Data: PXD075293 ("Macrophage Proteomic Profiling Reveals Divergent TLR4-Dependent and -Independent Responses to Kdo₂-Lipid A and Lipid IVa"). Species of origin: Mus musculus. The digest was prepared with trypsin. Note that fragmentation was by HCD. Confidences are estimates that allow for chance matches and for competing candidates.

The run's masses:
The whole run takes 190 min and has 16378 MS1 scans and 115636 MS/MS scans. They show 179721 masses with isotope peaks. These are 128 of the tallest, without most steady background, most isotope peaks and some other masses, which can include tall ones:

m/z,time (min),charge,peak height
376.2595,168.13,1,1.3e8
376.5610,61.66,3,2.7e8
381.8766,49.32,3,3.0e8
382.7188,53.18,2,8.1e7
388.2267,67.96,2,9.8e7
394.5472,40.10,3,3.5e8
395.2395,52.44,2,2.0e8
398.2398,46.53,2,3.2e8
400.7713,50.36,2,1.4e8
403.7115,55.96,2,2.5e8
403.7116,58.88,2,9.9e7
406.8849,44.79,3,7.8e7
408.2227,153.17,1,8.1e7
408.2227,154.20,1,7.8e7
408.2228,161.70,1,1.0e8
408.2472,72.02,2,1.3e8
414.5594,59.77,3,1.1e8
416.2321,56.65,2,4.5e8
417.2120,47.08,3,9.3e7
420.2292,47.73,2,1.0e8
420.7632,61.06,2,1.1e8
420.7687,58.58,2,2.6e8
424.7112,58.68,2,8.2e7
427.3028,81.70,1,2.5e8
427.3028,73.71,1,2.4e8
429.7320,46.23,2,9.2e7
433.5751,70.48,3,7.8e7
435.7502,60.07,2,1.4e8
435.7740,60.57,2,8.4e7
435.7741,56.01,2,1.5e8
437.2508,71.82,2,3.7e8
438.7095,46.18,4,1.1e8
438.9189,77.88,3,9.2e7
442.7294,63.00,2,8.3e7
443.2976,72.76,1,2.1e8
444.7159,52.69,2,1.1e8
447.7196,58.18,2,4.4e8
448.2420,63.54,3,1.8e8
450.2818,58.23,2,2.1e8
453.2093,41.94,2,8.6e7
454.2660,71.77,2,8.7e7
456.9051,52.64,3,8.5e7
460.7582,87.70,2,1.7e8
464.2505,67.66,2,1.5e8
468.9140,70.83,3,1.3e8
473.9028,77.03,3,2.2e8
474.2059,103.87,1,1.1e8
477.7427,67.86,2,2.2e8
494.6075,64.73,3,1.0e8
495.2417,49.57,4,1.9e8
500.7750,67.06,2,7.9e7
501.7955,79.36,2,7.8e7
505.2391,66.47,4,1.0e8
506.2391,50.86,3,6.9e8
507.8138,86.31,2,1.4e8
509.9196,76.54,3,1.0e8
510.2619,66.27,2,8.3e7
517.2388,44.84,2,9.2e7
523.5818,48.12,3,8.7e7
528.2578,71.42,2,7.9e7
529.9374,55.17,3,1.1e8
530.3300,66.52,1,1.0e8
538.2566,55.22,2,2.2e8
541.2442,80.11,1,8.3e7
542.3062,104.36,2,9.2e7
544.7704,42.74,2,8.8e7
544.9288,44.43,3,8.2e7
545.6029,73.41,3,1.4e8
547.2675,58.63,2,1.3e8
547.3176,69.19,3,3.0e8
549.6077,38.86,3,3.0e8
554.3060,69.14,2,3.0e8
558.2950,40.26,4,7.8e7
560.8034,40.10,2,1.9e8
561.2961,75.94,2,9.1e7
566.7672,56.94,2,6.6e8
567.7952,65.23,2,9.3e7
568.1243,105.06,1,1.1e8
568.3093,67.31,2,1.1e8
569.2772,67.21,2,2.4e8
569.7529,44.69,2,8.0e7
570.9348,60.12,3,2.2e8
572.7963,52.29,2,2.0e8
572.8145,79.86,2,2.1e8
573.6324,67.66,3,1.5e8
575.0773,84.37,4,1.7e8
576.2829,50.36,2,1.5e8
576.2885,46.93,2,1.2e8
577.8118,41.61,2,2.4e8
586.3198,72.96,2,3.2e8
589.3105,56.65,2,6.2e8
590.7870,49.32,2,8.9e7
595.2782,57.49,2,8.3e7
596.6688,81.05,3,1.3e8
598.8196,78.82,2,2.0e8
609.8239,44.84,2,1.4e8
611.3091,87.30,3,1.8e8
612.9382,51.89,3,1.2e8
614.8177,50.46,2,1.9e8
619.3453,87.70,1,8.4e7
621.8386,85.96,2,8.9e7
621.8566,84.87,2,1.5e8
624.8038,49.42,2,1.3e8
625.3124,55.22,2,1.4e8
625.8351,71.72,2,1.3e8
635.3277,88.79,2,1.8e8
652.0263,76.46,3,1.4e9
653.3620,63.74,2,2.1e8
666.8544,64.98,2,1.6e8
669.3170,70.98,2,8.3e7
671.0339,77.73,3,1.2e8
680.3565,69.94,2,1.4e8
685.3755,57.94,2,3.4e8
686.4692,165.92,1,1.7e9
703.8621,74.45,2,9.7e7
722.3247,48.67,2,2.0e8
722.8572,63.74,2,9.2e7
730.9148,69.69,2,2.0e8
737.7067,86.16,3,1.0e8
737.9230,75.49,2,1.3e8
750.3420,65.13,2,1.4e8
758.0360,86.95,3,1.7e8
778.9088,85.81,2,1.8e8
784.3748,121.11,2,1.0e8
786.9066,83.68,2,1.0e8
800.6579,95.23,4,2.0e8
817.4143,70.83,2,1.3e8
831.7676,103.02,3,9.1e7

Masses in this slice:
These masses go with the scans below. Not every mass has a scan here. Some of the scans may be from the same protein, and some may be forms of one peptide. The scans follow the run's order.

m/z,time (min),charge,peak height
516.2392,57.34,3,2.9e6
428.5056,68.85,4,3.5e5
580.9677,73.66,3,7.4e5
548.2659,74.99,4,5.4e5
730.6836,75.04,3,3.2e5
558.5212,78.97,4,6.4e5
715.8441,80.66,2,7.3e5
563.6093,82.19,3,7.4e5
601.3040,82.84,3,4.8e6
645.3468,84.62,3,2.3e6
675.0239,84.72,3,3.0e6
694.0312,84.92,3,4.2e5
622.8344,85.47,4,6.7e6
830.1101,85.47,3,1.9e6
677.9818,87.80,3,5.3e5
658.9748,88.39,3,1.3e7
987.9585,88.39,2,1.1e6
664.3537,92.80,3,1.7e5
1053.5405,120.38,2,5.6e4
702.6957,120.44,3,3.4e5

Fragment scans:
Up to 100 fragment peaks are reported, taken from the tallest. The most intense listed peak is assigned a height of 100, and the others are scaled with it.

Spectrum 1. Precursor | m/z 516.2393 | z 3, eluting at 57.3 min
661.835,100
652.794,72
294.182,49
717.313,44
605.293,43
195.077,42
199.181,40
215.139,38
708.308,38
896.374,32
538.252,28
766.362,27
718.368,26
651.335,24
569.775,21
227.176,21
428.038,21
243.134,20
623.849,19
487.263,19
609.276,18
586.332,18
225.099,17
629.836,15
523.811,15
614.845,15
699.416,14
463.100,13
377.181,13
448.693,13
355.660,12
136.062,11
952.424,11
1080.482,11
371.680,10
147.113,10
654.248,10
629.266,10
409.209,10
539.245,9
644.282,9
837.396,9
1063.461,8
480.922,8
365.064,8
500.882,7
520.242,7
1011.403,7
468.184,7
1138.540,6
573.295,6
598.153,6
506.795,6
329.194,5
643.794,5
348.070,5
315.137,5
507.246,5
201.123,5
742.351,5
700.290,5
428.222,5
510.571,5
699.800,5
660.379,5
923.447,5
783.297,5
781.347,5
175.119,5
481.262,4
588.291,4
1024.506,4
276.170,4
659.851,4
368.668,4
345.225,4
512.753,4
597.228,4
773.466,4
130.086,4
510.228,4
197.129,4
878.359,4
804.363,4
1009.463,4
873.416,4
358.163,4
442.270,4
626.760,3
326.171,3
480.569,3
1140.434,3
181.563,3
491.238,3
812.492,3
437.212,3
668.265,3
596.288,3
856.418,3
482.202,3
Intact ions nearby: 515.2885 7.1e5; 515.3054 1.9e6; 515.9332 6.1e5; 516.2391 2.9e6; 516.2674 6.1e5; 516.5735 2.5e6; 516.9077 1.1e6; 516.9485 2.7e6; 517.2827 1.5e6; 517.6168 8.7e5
Rank 1: LESHQDADIEDFK (confidence 99%)
From: Endoplasmic reticulum chaperone BiP (Hspa5, P20029)
What each peak is:
130.086: y1-NH3
147.113: y1
215.139: a2
225.099: SH internal
243.134: b2
276.170: y2-H2O
294.182: y2
326.171: y5^2
355.660: b6^2
358.163: DIE internal
409.209: y3
448.693: b8^2
468.184: SHQD internal
482.202: ESHQ internal
520.242: y4-H2O
538.252: y4
609.276: y10^2
643.794: y11-H2O^2
644.282: y11-NH3^2
651.335: y5
652.794: y11^2
708.308: y12-H2O^2
717.313: y12^2
766.362: y6
781.347: b7
837.396: y7
878.359: b8-H2O
896.374: b8
952.424: y8
1009.463: b9
1063.461: y9-NH3
1080.482: y9

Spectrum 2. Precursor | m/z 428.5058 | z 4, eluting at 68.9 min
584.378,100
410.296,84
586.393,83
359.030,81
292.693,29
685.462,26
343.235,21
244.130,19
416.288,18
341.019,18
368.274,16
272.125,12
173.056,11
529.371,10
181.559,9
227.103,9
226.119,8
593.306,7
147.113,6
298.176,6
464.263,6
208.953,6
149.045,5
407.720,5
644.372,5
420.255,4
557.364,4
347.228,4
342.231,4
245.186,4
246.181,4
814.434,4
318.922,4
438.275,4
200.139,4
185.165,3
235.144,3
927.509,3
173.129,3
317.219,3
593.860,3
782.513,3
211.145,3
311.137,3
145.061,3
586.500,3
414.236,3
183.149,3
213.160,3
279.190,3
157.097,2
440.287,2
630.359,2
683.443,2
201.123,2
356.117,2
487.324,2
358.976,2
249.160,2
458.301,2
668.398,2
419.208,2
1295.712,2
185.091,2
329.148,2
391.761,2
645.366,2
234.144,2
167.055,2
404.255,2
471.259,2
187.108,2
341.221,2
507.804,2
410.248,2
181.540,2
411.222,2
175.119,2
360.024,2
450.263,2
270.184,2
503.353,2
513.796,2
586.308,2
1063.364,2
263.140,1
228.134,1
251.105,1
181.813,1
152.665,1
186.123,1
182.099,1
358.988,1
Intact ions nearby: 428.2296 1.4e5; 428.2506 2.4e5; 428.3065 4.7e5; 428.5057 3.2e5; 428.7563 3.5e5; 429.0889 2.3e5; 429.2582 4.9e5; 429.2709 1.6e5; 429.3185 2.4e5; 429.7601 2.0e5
Rank 1: [Carbamidomethyl]-KKELEEIVQPIISK (confidence 15%); alternatively K[Carbamidomethyl]KELEEIVQPIISK (confidence 15%)
From: Endoplasmic reticulum chaperone BiP (Hspa5, P20029), if the peptide is right
What each peak is under the best match:
147.113: y1
186.123: b1
234.144: y2
270.184: y5-H2O^2
279.190: y5^2
347.228: y3
407.720: b6^2
440.287: y8-H2O^2
464.263: b7^2
513.796: b8^2
557.364: y5
668.398: y6-NH3
814.434: b6
927.509: b7

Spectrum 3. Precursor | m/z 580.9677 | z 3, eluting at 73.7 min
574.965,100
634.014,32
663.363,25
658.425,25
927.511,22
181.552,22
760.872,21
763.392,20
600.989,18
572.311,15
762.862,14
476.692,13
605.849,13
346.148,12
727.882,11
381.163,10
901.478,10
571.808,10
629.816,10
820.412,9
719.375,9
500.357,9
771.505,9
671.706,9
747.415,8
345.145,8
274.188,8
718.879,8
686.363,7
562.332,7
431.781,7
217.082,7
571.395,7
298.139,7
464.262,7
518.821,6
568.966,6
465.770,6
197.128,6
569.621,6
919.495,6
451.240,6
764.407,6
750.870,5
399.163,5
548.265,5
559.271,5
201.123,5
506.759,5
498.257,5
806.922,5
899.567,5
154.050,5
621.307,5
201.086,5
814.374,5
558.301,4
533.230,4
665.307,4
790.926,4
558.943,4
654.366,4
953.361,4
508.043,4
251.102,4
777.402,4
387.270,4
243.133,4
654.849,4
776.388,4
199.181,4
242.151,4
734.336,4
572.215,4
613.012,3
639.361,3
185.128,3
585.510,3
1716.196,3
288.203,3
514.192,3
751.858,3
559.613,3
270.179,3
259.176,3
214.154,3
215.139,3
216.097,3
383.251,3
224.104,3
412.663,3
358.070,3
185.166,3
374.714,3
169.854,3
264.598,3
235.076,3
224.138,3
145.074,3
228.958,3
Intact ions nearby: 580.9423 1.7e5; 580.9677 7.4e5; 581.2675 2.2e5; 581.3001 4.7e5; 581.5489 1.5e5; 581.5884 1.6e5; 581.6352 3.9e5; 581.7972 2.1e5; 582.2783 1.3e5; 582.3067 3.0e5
Rank 1: QSAEDSSHQISALVLR (confidence 99%)
From: Rab GTPase-binding effector protein 1 (Rabep1, O35551)
What each peak is:
216.097: b2
288.203: y2
387.270: y3
412.663: b8-H2O^2
476.692: b9-H2O^2
500.357: y4
518.821: y9^2
533.230: b10-H2O^2
562.332: y10^2
571.395: y5
574.965: p-H2O^3
605.849: y11^2
654.366: y12-H2O^2
654.849: y12-NH3^2
658.425: y6
663.363: y12^2
718.879: y13-H2O^2
719.375: y13-NH3^2
727.882: y13^2
763.392: y14^2
771.505: y7
806.922: y15^2
899.567: y8
953.361: b9-NH3

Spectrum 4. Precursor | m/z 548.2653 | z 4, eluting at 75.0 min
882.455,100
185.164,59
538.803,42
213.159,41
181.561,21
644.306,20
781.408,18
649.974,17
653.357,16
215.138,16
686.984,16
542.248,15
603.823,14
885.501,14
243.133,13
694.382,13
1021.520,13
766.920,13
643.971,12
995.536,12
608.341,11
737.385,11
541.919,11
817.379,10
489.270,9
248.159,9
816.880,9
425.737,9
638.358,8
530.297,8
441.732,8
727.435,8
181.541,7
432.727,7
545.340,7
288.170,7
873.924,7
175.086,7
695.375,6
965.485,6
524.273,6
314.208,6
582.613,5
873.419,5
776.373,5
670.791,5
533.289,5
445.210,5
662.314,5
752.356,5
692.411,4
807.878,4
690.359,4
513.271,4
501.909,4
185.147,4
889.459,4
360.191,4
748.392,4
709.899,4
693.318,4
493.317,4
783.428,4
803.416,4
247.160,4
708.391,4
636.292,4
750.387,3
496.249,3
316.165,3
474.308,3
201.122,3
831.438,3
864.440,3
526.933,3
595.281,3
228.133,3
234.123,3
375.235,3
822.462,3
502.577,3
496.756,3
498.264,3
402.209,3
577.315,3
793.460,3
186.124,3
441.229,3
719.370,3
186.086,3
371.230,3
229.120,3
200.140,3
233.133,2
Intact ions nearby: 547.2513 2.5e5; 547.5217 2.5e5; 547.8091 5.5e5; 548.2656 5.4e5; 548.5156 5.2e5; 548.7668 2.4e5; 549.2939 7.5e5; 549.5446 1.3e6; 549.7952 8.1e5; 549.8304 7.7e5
Rank 1: IEW[Oxidation]LESHQDADIEDFKAK (confidence 90%)
From: Endoplasmic reticulum chaperone BiP (Hspa5, P20029)
What each peak is:
200.140: y2-H2O
201.122: y2-NH3
215.138: a2
243.133: b2
247.160: y4^2
360.191: y6-H2O^2
425.737: y7^2
445.210: b3
493.317: y4
501.909: y13^3
582.613: y15^3
608.341: y5
649.974: y16^3
670.791: b11^2
719.370: y6-H2O
737.385: y6
752.356: y13^2
807.878: y14-H2O^2
816.880: y14^2
817.379: y14^2 isotope
873.419: y15^2
873.924: y15^2 isotope
965.485: y8

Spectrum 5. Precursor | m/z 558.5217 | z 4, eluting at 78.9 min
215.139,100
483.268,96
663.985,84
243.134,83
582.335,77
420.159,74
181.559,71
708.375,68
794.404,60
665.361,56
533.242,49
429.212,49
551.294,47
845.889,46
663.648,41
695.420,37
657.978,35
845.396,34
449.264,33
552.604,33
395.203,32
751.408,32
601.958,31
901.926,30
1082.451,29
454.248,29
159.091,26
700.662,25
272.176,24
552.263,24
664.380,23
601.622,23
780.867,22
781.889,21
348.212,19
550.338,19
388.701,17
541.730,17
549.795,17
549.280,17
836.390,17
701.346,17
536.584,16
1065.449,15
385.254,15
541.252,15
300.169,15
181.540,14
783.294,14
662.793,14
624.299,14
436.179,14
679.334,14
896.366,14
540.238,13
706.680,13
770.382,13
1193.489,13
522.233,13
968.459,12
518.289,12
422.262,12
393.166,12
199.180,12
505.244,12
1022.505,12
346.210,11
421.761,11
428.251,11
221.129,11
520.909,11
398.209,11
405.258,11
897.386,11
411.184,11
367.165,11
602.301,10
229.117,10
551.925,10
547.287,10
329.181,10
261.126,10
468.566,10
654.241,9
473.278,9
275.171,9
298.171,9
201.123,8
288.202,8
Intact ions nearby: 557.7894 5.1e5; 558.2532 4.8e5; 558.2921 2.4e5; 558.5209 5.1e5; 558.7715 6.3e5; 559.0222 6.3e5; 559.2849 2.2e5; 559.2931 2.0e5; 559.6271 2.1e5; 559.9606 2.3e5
Rank 1: IEWLESHQDADIEDFK[Carbamidomethyl]AK (confidence 45%); alternatively IEWLESHQDADIEDFKAK[Carbamidomethyl] (confidence 20%)
From: Endoplasmic reticulum chaperone BiP (Hspa5, P20029), if the peptide is right
What each peak is under the best match:
159.091: immonium W
201.123: y2-NH3
215.139: a2
243.134: b2
385.254: y3-H2O
388.701: y6-H2O^2
429.212: b3
454.248: y7^2
520.909: y13^3
550.338: y4
601.622: y15^3
601.958: y15^3 isotope
662.793: b11^2
663.648: y16^3
663.985: y16^3 isotope
665.361: y5
780.867: y13^2
794.404: y6
836.390: y14-H2O^2
845.396: y14^2
901.926: y15^2
1022.505: y8

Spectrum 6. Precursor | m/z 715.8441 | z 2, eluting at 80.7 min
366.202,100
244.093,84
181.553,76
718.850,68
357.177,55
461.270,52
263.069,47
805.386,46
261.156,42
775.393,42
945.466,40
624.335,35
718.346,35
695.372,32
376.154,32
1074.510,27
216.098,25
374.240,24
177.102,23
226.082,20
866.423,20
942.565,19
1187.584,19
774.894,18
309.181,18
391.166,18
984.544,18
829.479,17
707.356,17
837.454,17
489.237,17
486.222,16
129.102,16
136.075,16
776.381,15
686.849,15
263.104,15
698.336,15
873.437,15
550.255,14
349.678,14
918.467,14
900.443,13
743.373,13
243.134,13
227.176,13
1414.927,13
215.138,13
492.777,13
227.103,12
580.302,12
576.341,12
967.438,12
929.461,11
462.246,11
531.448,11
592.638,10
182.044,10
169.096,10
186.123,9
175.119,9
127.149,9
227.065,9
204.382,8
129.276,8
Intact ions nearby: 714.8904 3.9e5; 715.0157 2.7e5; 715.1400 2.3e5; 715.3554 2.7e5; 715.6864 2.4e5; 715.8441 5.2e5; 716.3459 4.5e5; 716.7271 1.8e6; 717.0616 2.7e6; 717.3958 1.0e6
Rank 1: NELESYAYSLKN (confidence 99%)
From: Endoplasmic reticulum chaperone BiP (Hspa5, P20029)
What each peak is:
136.075: immonium Y
216.098: a2
226.082: b2-H2O
227.065: b2-NH3
244.093: b2
261.156: y2
357.177: b3
374.240: y3
461.270: y4
486.222: b4
624.335: y5
695.372: y6
945.466: y8
1074.510: y9
1187.584: y10

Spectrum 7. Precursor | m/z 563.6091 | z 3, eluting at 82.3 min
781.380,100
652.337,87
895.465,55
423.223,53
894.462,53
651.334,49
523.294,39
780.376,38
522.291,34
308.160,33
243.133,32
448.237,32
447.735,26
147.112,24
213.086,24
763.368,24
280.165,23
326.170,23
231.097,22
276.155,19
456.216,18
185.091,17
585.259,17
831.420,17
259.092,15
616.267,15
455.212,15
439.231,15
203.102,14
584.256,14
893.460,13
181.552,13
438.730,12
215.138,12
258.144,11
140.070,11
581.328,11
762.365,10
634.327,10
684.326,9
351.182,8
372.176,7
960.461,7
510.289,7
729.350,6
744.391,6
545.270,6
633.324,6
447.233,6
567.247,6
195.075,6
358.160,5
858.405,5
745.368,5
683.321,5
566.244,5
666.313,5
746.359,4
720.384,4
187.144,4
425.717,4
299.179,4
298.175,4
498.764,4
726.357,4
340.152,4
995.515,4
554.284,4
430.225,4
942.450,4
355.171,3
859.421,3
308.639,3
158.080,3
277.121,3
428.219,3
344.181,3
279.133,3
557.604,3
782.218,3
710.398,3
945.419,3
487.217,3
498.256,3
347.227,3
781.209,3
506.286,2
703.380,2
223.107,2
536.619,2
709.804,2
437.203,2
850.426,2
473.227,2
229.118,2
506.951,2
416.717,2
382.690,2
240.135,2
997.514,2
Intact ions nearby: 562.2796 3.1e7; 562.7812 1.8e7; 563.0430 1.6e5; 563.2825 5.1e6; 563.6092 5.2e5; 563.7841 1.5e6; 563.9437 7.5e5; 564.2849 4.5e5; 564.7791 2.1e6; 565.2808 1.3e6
Rank 1: DTRNELESYAYSLK (confidence 90%)
From: Endoplasmic reticulum chaperone BiP (Hspa5, P20029)
What each peak is:
147.112: y1
308.639: b5^2
347.227: y3
355.171: b3-H2O
487.217: b4
510.289: y4
557.604: p-H2O^3
581.328: y5
616.267: b5
729.350: b6
744.391: y6
831.420: y7
858.405: b7
942.450: y8-H2O
945.419: b8
960.461: y8

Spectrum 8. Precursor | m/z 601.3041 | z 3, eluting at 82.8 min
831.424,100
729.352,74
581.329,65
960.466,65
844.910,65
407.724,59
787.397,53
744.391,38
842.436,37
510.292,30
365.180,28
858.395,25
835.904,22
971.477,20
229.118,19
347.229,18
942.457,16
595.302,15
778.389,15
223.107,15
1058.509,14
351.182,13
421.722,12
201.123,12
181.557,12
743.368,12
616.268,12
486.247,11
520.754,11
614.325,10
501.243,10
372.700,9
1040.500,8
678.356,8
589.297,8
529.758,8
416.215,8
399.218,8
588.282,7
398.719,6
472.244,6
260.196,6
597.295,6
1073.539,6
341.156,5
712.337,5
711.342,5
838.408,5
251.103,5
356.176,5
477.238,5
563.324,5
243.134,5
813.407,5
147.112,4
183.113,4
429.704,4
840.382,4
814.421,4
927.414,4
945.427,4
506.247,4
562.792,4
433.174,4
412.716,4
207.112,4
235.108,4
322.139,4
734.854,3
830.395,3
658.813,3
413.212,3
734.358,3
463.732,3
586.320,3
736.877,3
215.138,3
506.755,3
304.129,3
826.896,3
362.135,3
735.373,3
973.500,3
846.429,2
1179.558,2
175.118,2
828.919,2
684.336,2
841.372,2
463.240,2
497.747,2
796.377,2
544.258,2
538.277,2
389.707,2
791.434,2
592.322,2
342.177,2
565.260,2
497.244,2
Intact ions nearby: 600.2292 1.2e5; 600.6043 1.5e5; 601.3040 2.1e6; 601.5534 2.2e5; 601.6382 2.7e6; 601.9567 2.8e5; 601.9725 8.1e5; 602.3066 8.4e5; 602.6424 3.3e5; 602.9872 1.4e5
Against scan 7, this peptide measures about 113.08 Da heavier. The peaks in common include that scan's y1, y3, y4, y5, y6, y7 and y8. Moved by the same mass, divided by the ion's charge: scan 7's b5 to 729.352 (b6 here), b5^2 to 365.180 (b6^2 here), b6 to 842.436 (b7 here), b7 to 971.477 (b8 here), b8 to 1058.509 (b9 here).
Rank 1: IDTRNELESYAYSLK (confidence 99%)
From: Endoplasmic reticulum chaperone BiP (Hspa5, P20029)
What each peak is:
147.112: y1
201.123: a2
207.112: YA-CO internal
215.138: EL-CO internal
223.107: SY-CO internal
229.118: b2
235.108: YA internal
243.134: EL internal
251.103: SY internal
260.196: y2
304.129: SYA-H2O internal
322.139: SYA internal
347.229: y3
356.176: b6-H2O^2
365.180: b6^2
372.700: y6^2
412.716: b7-H2O^2
413.212: b7-NH3^2
416.215: y7^2
421.722: b7^2
477.238: b8-H2O^2
486.247: b8^2
501.243: TRNE internal
510.292: y4
520.754: b9-H2O^2
529.758: b9^2
563.324: y5-H2O
581.329: y5
595.302: p-H2O^3
711.342: b6-H2O
729.352: b6
736.877: y12^2
744.391: y6
778.389: y13-H2O^2
787.397: y13^2
813.407: y7-H2O
831.424: y7
835.904: y14-H2O^2
842.436: b7
844.910: y14^2
942.457: y8-H2O
960.466: y8
971.477: b8
1040.500: b9-H2O
1058.509: b9

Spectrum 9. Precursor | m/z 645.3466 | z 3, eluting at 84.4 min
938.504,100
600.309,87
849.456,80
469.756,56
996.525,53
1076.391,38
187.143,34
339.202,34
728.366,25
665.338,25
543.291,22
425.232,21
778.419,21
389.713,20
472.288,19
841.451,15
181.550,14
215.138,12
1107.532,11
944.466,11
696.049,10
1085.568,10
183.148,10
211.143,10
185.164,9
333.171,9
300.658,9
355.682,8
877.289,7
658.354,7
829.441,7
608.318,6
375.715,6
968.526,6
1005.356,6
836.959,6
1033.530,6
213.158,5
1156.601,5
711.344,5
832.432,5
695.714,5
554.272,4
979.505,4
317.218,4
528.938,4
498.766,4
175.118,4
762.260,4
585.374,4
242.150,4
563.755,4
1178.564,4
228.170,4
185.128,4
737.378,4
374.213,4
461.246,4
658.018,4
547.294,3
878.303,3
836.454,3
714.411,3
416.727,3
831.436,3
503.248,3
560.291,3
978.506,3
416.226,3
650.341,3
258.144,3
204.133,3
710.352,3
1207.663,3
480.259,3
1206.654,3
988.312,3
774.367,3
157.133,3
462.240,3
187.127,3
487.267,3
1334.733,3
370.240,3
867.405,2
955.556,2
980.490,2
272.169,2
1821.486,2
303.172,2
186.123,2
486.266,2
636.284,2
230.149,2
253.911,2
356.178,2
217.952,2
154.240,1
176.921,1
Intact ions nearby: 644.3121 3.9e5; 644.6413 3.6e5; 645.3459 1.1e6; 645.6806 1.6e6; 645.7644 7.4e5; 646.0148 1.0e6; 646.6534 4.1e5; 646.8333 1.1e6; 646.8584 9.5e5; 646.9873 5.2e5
Rank 1: HQTLQGLAFPLQPEAQR (confidence 99%)
From: Twinfilin-2 (Twf2, Q9Z0P5)
What each peak is:
157.133: LA-CO internal
175.118: y1
183.148: PL-CO internal
185.128: LA internal
187.143: TL-CO internal
211.143: PL internal
215.138: TL internal
242.150: LQ internal
300.658: y5^2
333.171: b6^2
339.202: PLQ internal
355.682: y6-H2O^2
356.178: y6-NH3^2
374.213: y3
389.713: b7^2
416.226: b8-H2O^2
416.727: b8-H2O^2 isotope
425.232: b8^2
461.246: y8-NH3^2
462.240: b4-H2O
469.756: y8^2
480.259: b4
498.766: b9^2
543.291: y9^2
547.294: b10^2
600.309: y5
608.318: b5
665.338: b6
710.352: y6-H2O
711.344: y6-NH3
728.366: y6
778.419: b7
832.432: b8-NH3
841.451: y7
849.456: b8
938.504: y8
968.526: a9
978.506: b9-H2O
979.505: b9-NH3
996.525: b9
1085.568: y9
1156.601: y10
1206.654: b11
1207.663: b11 isotope
1334.733: b12

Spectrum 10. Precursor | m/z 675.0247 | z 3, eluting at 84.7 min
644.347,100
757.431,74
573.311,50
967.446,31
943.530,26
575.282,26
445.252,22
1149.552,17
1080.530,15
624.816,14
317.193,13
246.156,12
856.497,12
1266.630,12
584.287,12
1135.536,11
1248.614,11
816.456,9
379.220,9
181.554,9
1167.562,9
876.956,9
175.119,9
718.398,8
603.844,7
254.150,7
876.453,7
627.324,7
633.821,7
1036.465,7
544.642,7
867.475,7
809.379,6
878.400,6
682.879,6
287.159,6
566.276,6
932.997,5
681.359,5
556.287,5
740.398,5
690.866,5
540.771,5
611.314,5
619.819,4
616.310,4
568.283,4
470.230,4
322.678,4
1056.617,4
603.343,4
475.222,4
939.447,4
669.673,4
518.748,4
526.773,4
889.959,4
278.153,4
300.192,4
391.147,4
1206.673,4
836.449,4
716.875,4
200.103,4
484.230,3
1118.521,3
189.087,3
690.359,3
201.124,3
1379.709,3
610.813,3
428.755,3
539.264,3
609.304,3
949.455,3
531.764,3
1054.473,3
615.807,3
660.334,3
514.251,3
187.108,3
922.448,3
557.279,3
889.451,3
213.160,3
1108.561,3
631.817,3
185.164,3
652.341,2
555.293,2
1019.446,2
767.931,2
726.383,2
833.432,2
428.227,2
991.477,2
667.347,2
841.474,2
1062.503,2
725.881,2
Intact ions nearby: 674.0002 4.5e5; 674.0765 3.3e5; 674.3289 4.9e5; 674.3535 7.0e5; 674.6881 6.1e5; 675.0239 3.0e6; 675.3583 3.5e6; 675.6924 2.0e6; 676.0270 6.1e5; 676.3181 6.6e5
Rank 1: GTLSDEHAGVISVLAQQAAR (confidence 99%)
From: Ragulator complex protein LAMTOR5 (Lamtor5, Q9D1L9)
What each peak is:
175.119: y1
185.164: VI-CO internal
187.108: SV internal
200.103: AQ internal
201.124: LS internal
213.160: VI internal
246.156: y2
254.150: b3-H2O
287.159: y5^2
300.192: VIS internal
317.193: y3
322.678: y6^2
379.220: y7^2
428.227: y4-NH3
428.755: y8^2
445.252: y4
475.222: b10-H2O^2
484.230: b10^2
531.764: b11-H2O^2
540.771: b11^2
556.287: y5-NH3
573.311: y5
575.282: b12-H2O^2
584.287: b12^2
624.816: b13-H2O^2
627.324: y6-NH3
633.821: b13^2
644.347: y6
681.359: b14-H2O^2
690.359: b14^2
690.866: b14^2 isotope
716.875: b15-H2O^2
725.881: b15^2
726.383: b15^2 isotope
740.398: y7-NH3
757.431: y7
856.497: y8
876.453: y17^2
876.956: y17^2 isotope
889.451: b18^2
889.959: b18^2 isotope
932.997: y18^2
939.447: a10
943.530: y9
967.446: b10
1056.617: y10
1080.530: b11
1149.552: b12-H2O
1167.562: b12
1248.614: b13-H2O
1266.630: b13
1379.709: b14

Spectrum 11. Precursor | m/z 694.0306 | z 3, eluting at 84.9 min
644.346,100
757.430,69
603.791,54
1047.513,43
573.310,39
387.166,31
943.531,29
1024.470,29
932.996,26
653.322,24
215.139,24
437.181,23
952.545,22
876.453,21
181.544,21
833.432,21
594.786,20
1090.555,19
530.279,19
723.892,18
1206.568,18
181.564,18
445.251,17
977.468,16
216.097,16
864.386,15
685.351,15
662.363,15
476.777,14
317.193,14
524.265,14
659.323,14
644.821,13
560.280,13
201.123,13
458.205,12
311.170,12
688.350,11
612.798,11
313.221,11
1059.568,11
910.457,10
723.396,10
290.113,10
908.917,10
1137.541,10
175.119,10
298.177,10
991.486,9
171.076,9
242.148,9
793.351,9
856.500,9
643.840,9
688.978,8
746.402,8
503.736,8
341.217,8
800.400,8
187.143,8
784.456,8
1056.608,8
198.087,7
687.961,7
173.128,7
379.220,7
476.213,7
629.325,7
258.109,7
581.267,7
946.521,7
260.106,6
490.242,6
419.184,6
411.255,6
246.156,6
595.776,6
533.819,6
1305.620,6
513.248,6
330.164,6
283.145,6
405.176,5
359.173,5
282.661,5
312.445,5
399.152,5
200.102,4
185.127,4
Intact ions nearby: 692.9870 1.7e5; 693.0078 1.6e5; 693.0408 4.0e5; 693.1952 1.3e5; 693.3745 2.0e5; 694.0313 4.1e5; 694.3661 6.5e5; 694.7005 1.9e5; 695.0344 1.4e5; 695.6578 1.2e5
Relative to scan 10, the neutral mass is about 57.02 Da heavier. Recurring here: that scan's y6, y7, y7^2, y8, y9, y10, y17^2 and y18^2. Moved by the same mass, divided by the ion's charge: scan 10's b10 to 1024.470, b12^2 to 612.798.
Rank 1: [Carbamidomethyl]-GTLSDEHAGVISVLAQQAAR (confidence 70%)
From: Ragulator complex protein LAMTOR5 (Lamtor5, Q9D1L9), if the peptide is right
What each peak is:
173.128: LS-CO internal
175.119: y1
185.127: LA internal
187.143: TL-CO internal
198.087: b2-H2O
200.102: AQ internal
201.123: LS internal
215.139: TL internal
216.097: b2
246.156: y2
311.170: b3-H2O
317.193: y3
341.217: AGVI internal
379.220: y7^2
445.251: y4
503.736: b10-H2O^2
560.280: b11-H2O^2
573.310: y5
603.791: b12-H2O^2
612.798: b12^2
644.346: y6
653.322: b13-H2O^2
688.350: p-NH3^3
757.430: y7
856.500: y8
876.453: y17^2
932.996: y18^2
943.531: y9
1024.470: b10
1056.608: y10
1206.568: b12-H2O

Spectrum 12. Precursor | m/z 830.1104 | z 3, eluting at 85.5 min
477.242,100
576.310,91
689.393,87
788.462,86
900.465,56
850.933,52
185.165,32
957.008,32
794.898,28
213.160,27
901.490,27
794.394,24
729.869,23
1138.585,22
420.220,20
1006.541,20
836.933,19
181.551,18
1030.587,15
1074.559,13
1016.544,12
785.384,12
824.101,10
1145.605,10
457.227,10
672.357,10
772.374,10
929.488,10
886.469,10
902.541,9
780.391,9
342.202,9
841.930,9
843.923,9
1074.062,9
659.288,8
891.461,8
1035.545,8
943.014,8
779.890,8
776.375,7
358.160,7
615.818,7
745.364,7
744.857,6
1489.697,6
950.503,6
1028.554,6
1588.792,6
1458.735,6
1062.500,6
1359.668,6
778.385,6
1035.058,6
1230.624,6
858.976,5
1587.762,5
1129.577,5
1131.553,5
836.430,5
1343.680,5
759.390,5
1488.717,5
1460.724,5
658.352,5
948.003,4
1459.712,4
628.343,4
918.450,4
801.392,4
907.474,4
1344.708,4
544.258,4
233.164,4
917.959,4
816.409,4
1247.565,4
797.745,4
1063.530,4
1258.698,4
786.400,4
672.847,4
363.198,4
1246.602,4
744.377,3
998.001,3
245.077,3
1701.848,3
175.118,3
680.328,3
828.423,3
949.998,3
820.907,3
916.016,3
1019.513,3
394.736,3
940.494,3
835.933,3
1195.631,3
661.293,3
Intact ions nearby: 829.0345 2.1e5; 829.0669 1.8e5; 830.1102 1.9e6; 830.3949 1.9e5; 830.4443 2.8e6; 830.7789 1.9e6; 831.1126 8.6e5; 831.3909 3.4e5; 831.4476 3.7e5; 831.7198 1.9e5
Rank 1: VLEDSDLKKSDIDEIVLVGGSTR (confidence 99%)
From: Endoplasmic reticulum chaperone BiP (Hspa5, P20029)
What each peak is:
175.118: y1
185.165: a2
213.160: b2
245.077: ED internal
342.202: b3
358.160: LED internal
363.198: y3
394.736: y8^2
420.220: y4
457.227: b4
477.242: y5
544.258: b5
576.310: y6
615.818: b11^2
659.288: b6
672.357: b12^2
689.393: y7
729.869: b13^2
744.377: a7
759.390: y21^3
772.374: b7
785.384: b14-H2O^2
788.462: y8
794.394: b14^2
794.898: b14^2 isotope
824.101: p-H2O^3
841.930: b15-H2O^2
850.933: b15^2
858.976: y16^2
891.461: b16-H2O^2
900.465: b8
948.003: b17-H2O^2
957.008: b17^2
1006.541: b18^2
1016.544: y19^2
1028.554: b9
1030.587: y10
1035.058: b19^2
1074.062: y20^2
1074.559: y20^2 isotope
1129.577: y21-H2O^2
1138.585: y21^2
1145.605: y11
1230.624: b11
1258.698: y12
1458.735: b13
1587.762: b14

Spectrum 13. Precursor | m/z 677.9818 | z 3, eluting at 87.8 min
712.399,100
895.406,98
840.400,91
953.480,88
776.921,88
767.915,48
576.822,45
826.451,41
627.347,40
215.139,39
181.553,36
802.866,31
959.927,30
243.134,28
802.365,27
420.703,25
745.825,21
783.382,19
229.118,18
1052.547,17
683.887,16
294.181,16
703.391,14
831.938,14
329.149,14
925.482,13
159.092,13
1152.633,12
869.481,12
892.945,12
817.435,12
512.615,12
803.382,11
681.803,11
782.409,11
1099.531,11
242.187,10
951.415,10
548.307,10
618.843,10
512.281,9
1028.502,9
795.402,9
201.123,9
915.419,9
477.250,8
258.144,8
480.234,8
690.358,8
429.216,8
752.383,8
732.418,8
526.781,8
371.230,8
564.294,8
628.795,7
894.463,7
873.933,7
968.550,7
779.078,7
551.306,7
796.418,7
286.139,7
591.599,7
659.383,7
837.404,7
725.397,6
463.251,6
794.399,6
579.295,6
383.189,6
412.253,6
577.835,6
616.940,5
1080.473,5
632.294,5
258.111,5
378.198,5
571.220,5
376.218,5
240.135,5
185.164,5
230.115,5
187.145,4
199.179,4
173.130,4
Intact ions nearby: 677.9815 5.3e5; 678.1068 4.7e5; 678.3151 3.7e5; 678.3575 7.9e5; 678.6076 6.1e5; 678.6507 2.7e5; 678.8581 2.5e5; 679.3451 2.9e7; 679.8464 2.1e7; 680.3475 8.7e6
Rank 1: IEWLESH[Carbamidomethyl]QDADIEDFK (confidence 25%); alternatively IEWLE[Carbamidomethyl]SHQDADIEDFK (confidence 10%)
From: Endoplasmic reticulum chaperone BiP (Hspa5, P20029), if the peptide is right
What each peak is under the best match:
159.092: immonium W
215.139: a2
243.134: b2
294.181: y2
429.216: b3
745.825: y12^2
802.365: y13^2
802.866: y13^2 isotope
837.404: y7
895.406: y14^2
951.415: y15-NH3^2
959.927: y15^2
1080.473: y9

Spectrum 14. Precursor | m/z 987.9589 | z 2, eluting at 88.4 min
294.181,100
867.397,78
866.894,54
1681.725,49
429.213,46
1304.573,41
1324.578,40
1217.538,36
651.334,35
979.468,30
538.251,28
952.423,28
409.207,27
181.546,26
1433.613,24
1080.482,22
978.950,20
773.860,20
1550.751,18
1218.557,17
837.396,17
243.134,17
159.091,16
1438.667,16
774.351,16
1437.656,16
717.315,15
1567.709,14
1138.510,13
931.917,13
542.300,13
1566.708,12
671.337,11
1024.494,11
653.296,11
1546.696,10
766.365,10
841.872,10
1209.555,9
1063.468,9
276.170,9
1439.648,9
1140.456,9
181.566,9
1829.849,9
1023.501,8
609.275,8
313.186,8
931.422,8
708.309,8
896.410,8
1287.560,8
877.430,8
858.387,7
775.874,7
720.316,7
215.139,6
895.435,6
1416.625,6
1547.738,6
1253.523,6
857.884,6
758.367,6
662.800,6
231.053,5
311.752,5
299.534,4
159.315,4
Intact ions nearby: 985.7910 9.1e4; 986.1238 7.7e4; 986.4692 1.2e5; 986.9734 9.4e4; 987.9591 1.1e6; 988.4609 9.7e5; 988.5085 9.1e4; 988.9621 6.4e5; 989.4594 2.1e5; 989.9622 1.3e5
Relative to scan 1, the neutral mass is about 428.21 Da heavier. Recurring here: that scan's y4, y5, y6, y7, y8, y9, y10^2 and y12^2. Shifted by that mass, divided by the ion's charge: that scan's b7 to 1209.555 (b10 here), b8 to 1324.578 (b11 here), b8^2 to 662.800 (b11^2 here), b9 to 1437.656 (b12 here), y11^2 to 866.894 (y14^2 here).
Rank 1: IEWLESHQDADIEDFK (confidence 99%)
From: Endoplasmic reticulum chaperone BiP (Hspa5, P20029)
What each peak is:
159.091: immonium W
215.139: a2
243.134: b2
276.170: y2-H2O
294.181: y2
409.207: y3
429.213: b3
538.251: y4
542.300: b4
609.275: y10^2
651.334: y5
662.800: b11^2
671.337: b5
708.309: y12-H2O^2
717.315: y12^2
758.367: b6
766.365: y6
773.860: y13^2
837.396: y7
857.884: y14-H2O^2
858.387: y14-NH3^2
866.894: y14^2
867.397: y14^2 isotope
877.430: b7-H2O
895.435: b7
931.422: y15^2
931.917: y15^2 isotope
952.423: y8
978.950: p-H2O^2
1023.501: b8
1063.468: y9-NH3
1080.482: y9
1138.510: b9
1209.555: b10
1217.538: y10
1287.560: y11-NH3
1304.573: y11
1324.578: b11
1433.613: y12
1437.656: b12
1438.667: b12 isotope
1546.696: y13
1566.708: b13
1567.709: b13 isotope
1681.725: b14

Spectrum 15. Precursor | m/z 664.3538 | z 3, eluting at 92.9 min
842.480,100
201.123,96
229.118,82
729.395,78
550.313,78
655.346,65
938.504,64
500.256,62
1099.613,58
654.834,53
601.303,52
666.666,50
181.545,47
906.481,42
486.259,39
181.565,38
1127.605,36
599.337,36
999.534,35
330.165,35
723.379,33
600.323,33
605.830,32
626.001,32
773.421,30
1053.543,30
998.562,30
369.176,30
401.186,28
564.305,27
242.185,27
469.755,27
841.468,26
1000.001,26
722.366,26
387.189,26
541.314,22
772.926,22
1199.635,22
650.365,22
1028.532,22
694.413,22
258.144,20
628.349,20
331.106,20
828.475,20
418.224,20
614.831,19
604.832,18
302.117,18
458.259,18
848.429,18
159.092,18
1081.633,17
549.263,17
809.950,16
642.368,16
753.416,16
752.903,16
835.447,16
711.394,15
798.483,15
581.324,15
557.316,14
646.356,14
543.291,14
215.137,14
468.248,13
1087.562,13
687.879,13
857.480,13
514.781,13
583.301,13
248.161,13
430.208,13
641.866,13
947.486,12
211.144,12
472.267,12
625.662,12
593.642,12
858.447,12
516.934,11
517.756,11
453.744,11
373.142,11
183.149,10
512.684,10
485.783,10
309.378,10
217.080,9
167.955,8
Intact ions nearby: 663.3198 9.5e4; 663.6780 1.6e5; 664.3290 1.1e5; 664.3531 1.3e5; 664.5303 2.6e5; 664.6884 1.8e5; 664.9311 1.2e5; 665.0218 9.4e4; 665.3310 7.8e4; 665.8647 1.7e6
Rank 1: no peptide assigned

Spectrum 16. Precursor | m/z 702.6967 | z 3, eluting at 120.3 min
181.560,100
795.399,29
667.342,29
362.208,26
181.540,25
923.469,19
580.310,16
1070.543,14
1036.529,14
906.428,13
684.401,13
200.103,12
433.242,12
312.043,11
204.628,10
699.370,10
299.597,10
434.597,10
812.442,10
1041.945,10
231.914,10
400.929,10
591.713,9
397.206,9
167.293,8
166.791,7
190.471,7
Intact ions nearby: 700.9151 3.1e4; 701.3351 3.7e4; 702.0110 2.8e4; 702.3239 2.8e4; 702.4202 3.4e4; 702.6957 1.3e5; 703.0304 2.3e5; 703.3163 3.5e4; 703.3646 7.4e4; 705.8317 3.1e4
Rank 1: AQASEVLLEELQQSFSQAK (confidence 99%)
From: Rab GTPase-binding effector protein 1 (Rabep1, O35551)
What each peak is:
200.103: b2
433.242: y4
580.310: y5
667.342: y6
699.370: b7
795.399: y7
812.442: b8
906.428: y8-NH3
923.469: y8
1036.529: y9
1070.543: b10

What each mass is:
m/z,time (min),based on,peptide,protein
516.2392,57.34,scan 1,LESHQDADIEDFK,Hspa5
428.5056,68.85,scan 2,[Carbamidomethyl]-KKELEEIVQPIISK (only a guess),"Hspa5, if the peptide is right"
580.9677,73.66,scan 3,QSAEDSSHQISALVLR,Rabep1
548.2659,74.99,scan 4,IEW[Oxidation]LESHQDADIEDFKAK,Hspa5
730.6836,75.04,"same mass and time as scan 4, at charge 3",IEW[Oxidation]LESHQDADIEDFKAK,Hspa5
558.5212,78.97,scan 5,IEWLESHQDADIEDFK[Carbamidomethyl]AK (only a guess),"Hspa5, if the peptide is right"
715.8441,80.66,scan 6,NELESYAYSLKN,Hspa5
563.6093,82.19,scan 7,DTRNELESYAYSLK,Hspa5
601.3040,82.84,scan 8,IDTRNELESYAYSLK,Hspa5
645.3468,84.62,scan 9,HQTLQGLAFPLQPEAQR,Twf2
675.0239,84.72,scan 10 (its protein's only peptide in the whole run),GTLSDEHAGVISVLAQQAAR,Lamtor5 (rests on one peptide)
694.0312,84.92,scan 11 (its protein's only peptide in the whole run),[Carbamidomethyl]-GTLSDEHAGVISVLAQQAAR (uncertain),"Lamtor5, if the peptide is right (rests on one peptide)"
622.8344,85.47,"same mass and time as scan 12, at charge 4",VLEDSDLKKSDIDEIVLVGGSTR,Hspa5
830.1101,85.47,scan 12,VLEDSDLKKSDIDEIVLVGGSTR,Hspa5
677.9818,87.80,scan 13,IEWLESH[Carbamidomethyl]QDADIEDFK (only a guess),"Hspa5, if the peptide is right"
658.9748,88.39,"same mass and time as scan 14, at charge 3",IEWLESHQDADIEDFK,Hspa5
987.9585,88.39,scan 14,IEWLESHQDADIEDFK,Hspa5
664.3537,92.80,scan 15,not assigned,-
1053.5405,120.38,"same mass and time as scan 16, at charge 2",AQASEVLLEELQQSFSQAK,Rabep1
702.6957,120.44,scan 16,AQASEVLLEELQQSFSQAK,Rabep1

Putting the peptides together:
- Scans 1, 4, 6, 7, 8, 12 and 14: 7 peptides of Endoplasmic reticulum chaperone BiP (Hspa5, P20029). These scans cover residues 346-368, 560-575 and 603-620 of its 655 residues. Scans 2, 5 and 13 may belong here too.
- Scans 3 and 16: 2 peptides of Rab GTPase-binding effector protein 1 (Rabep1, O35551). These scans cover residues 587-621 of its 862 residues.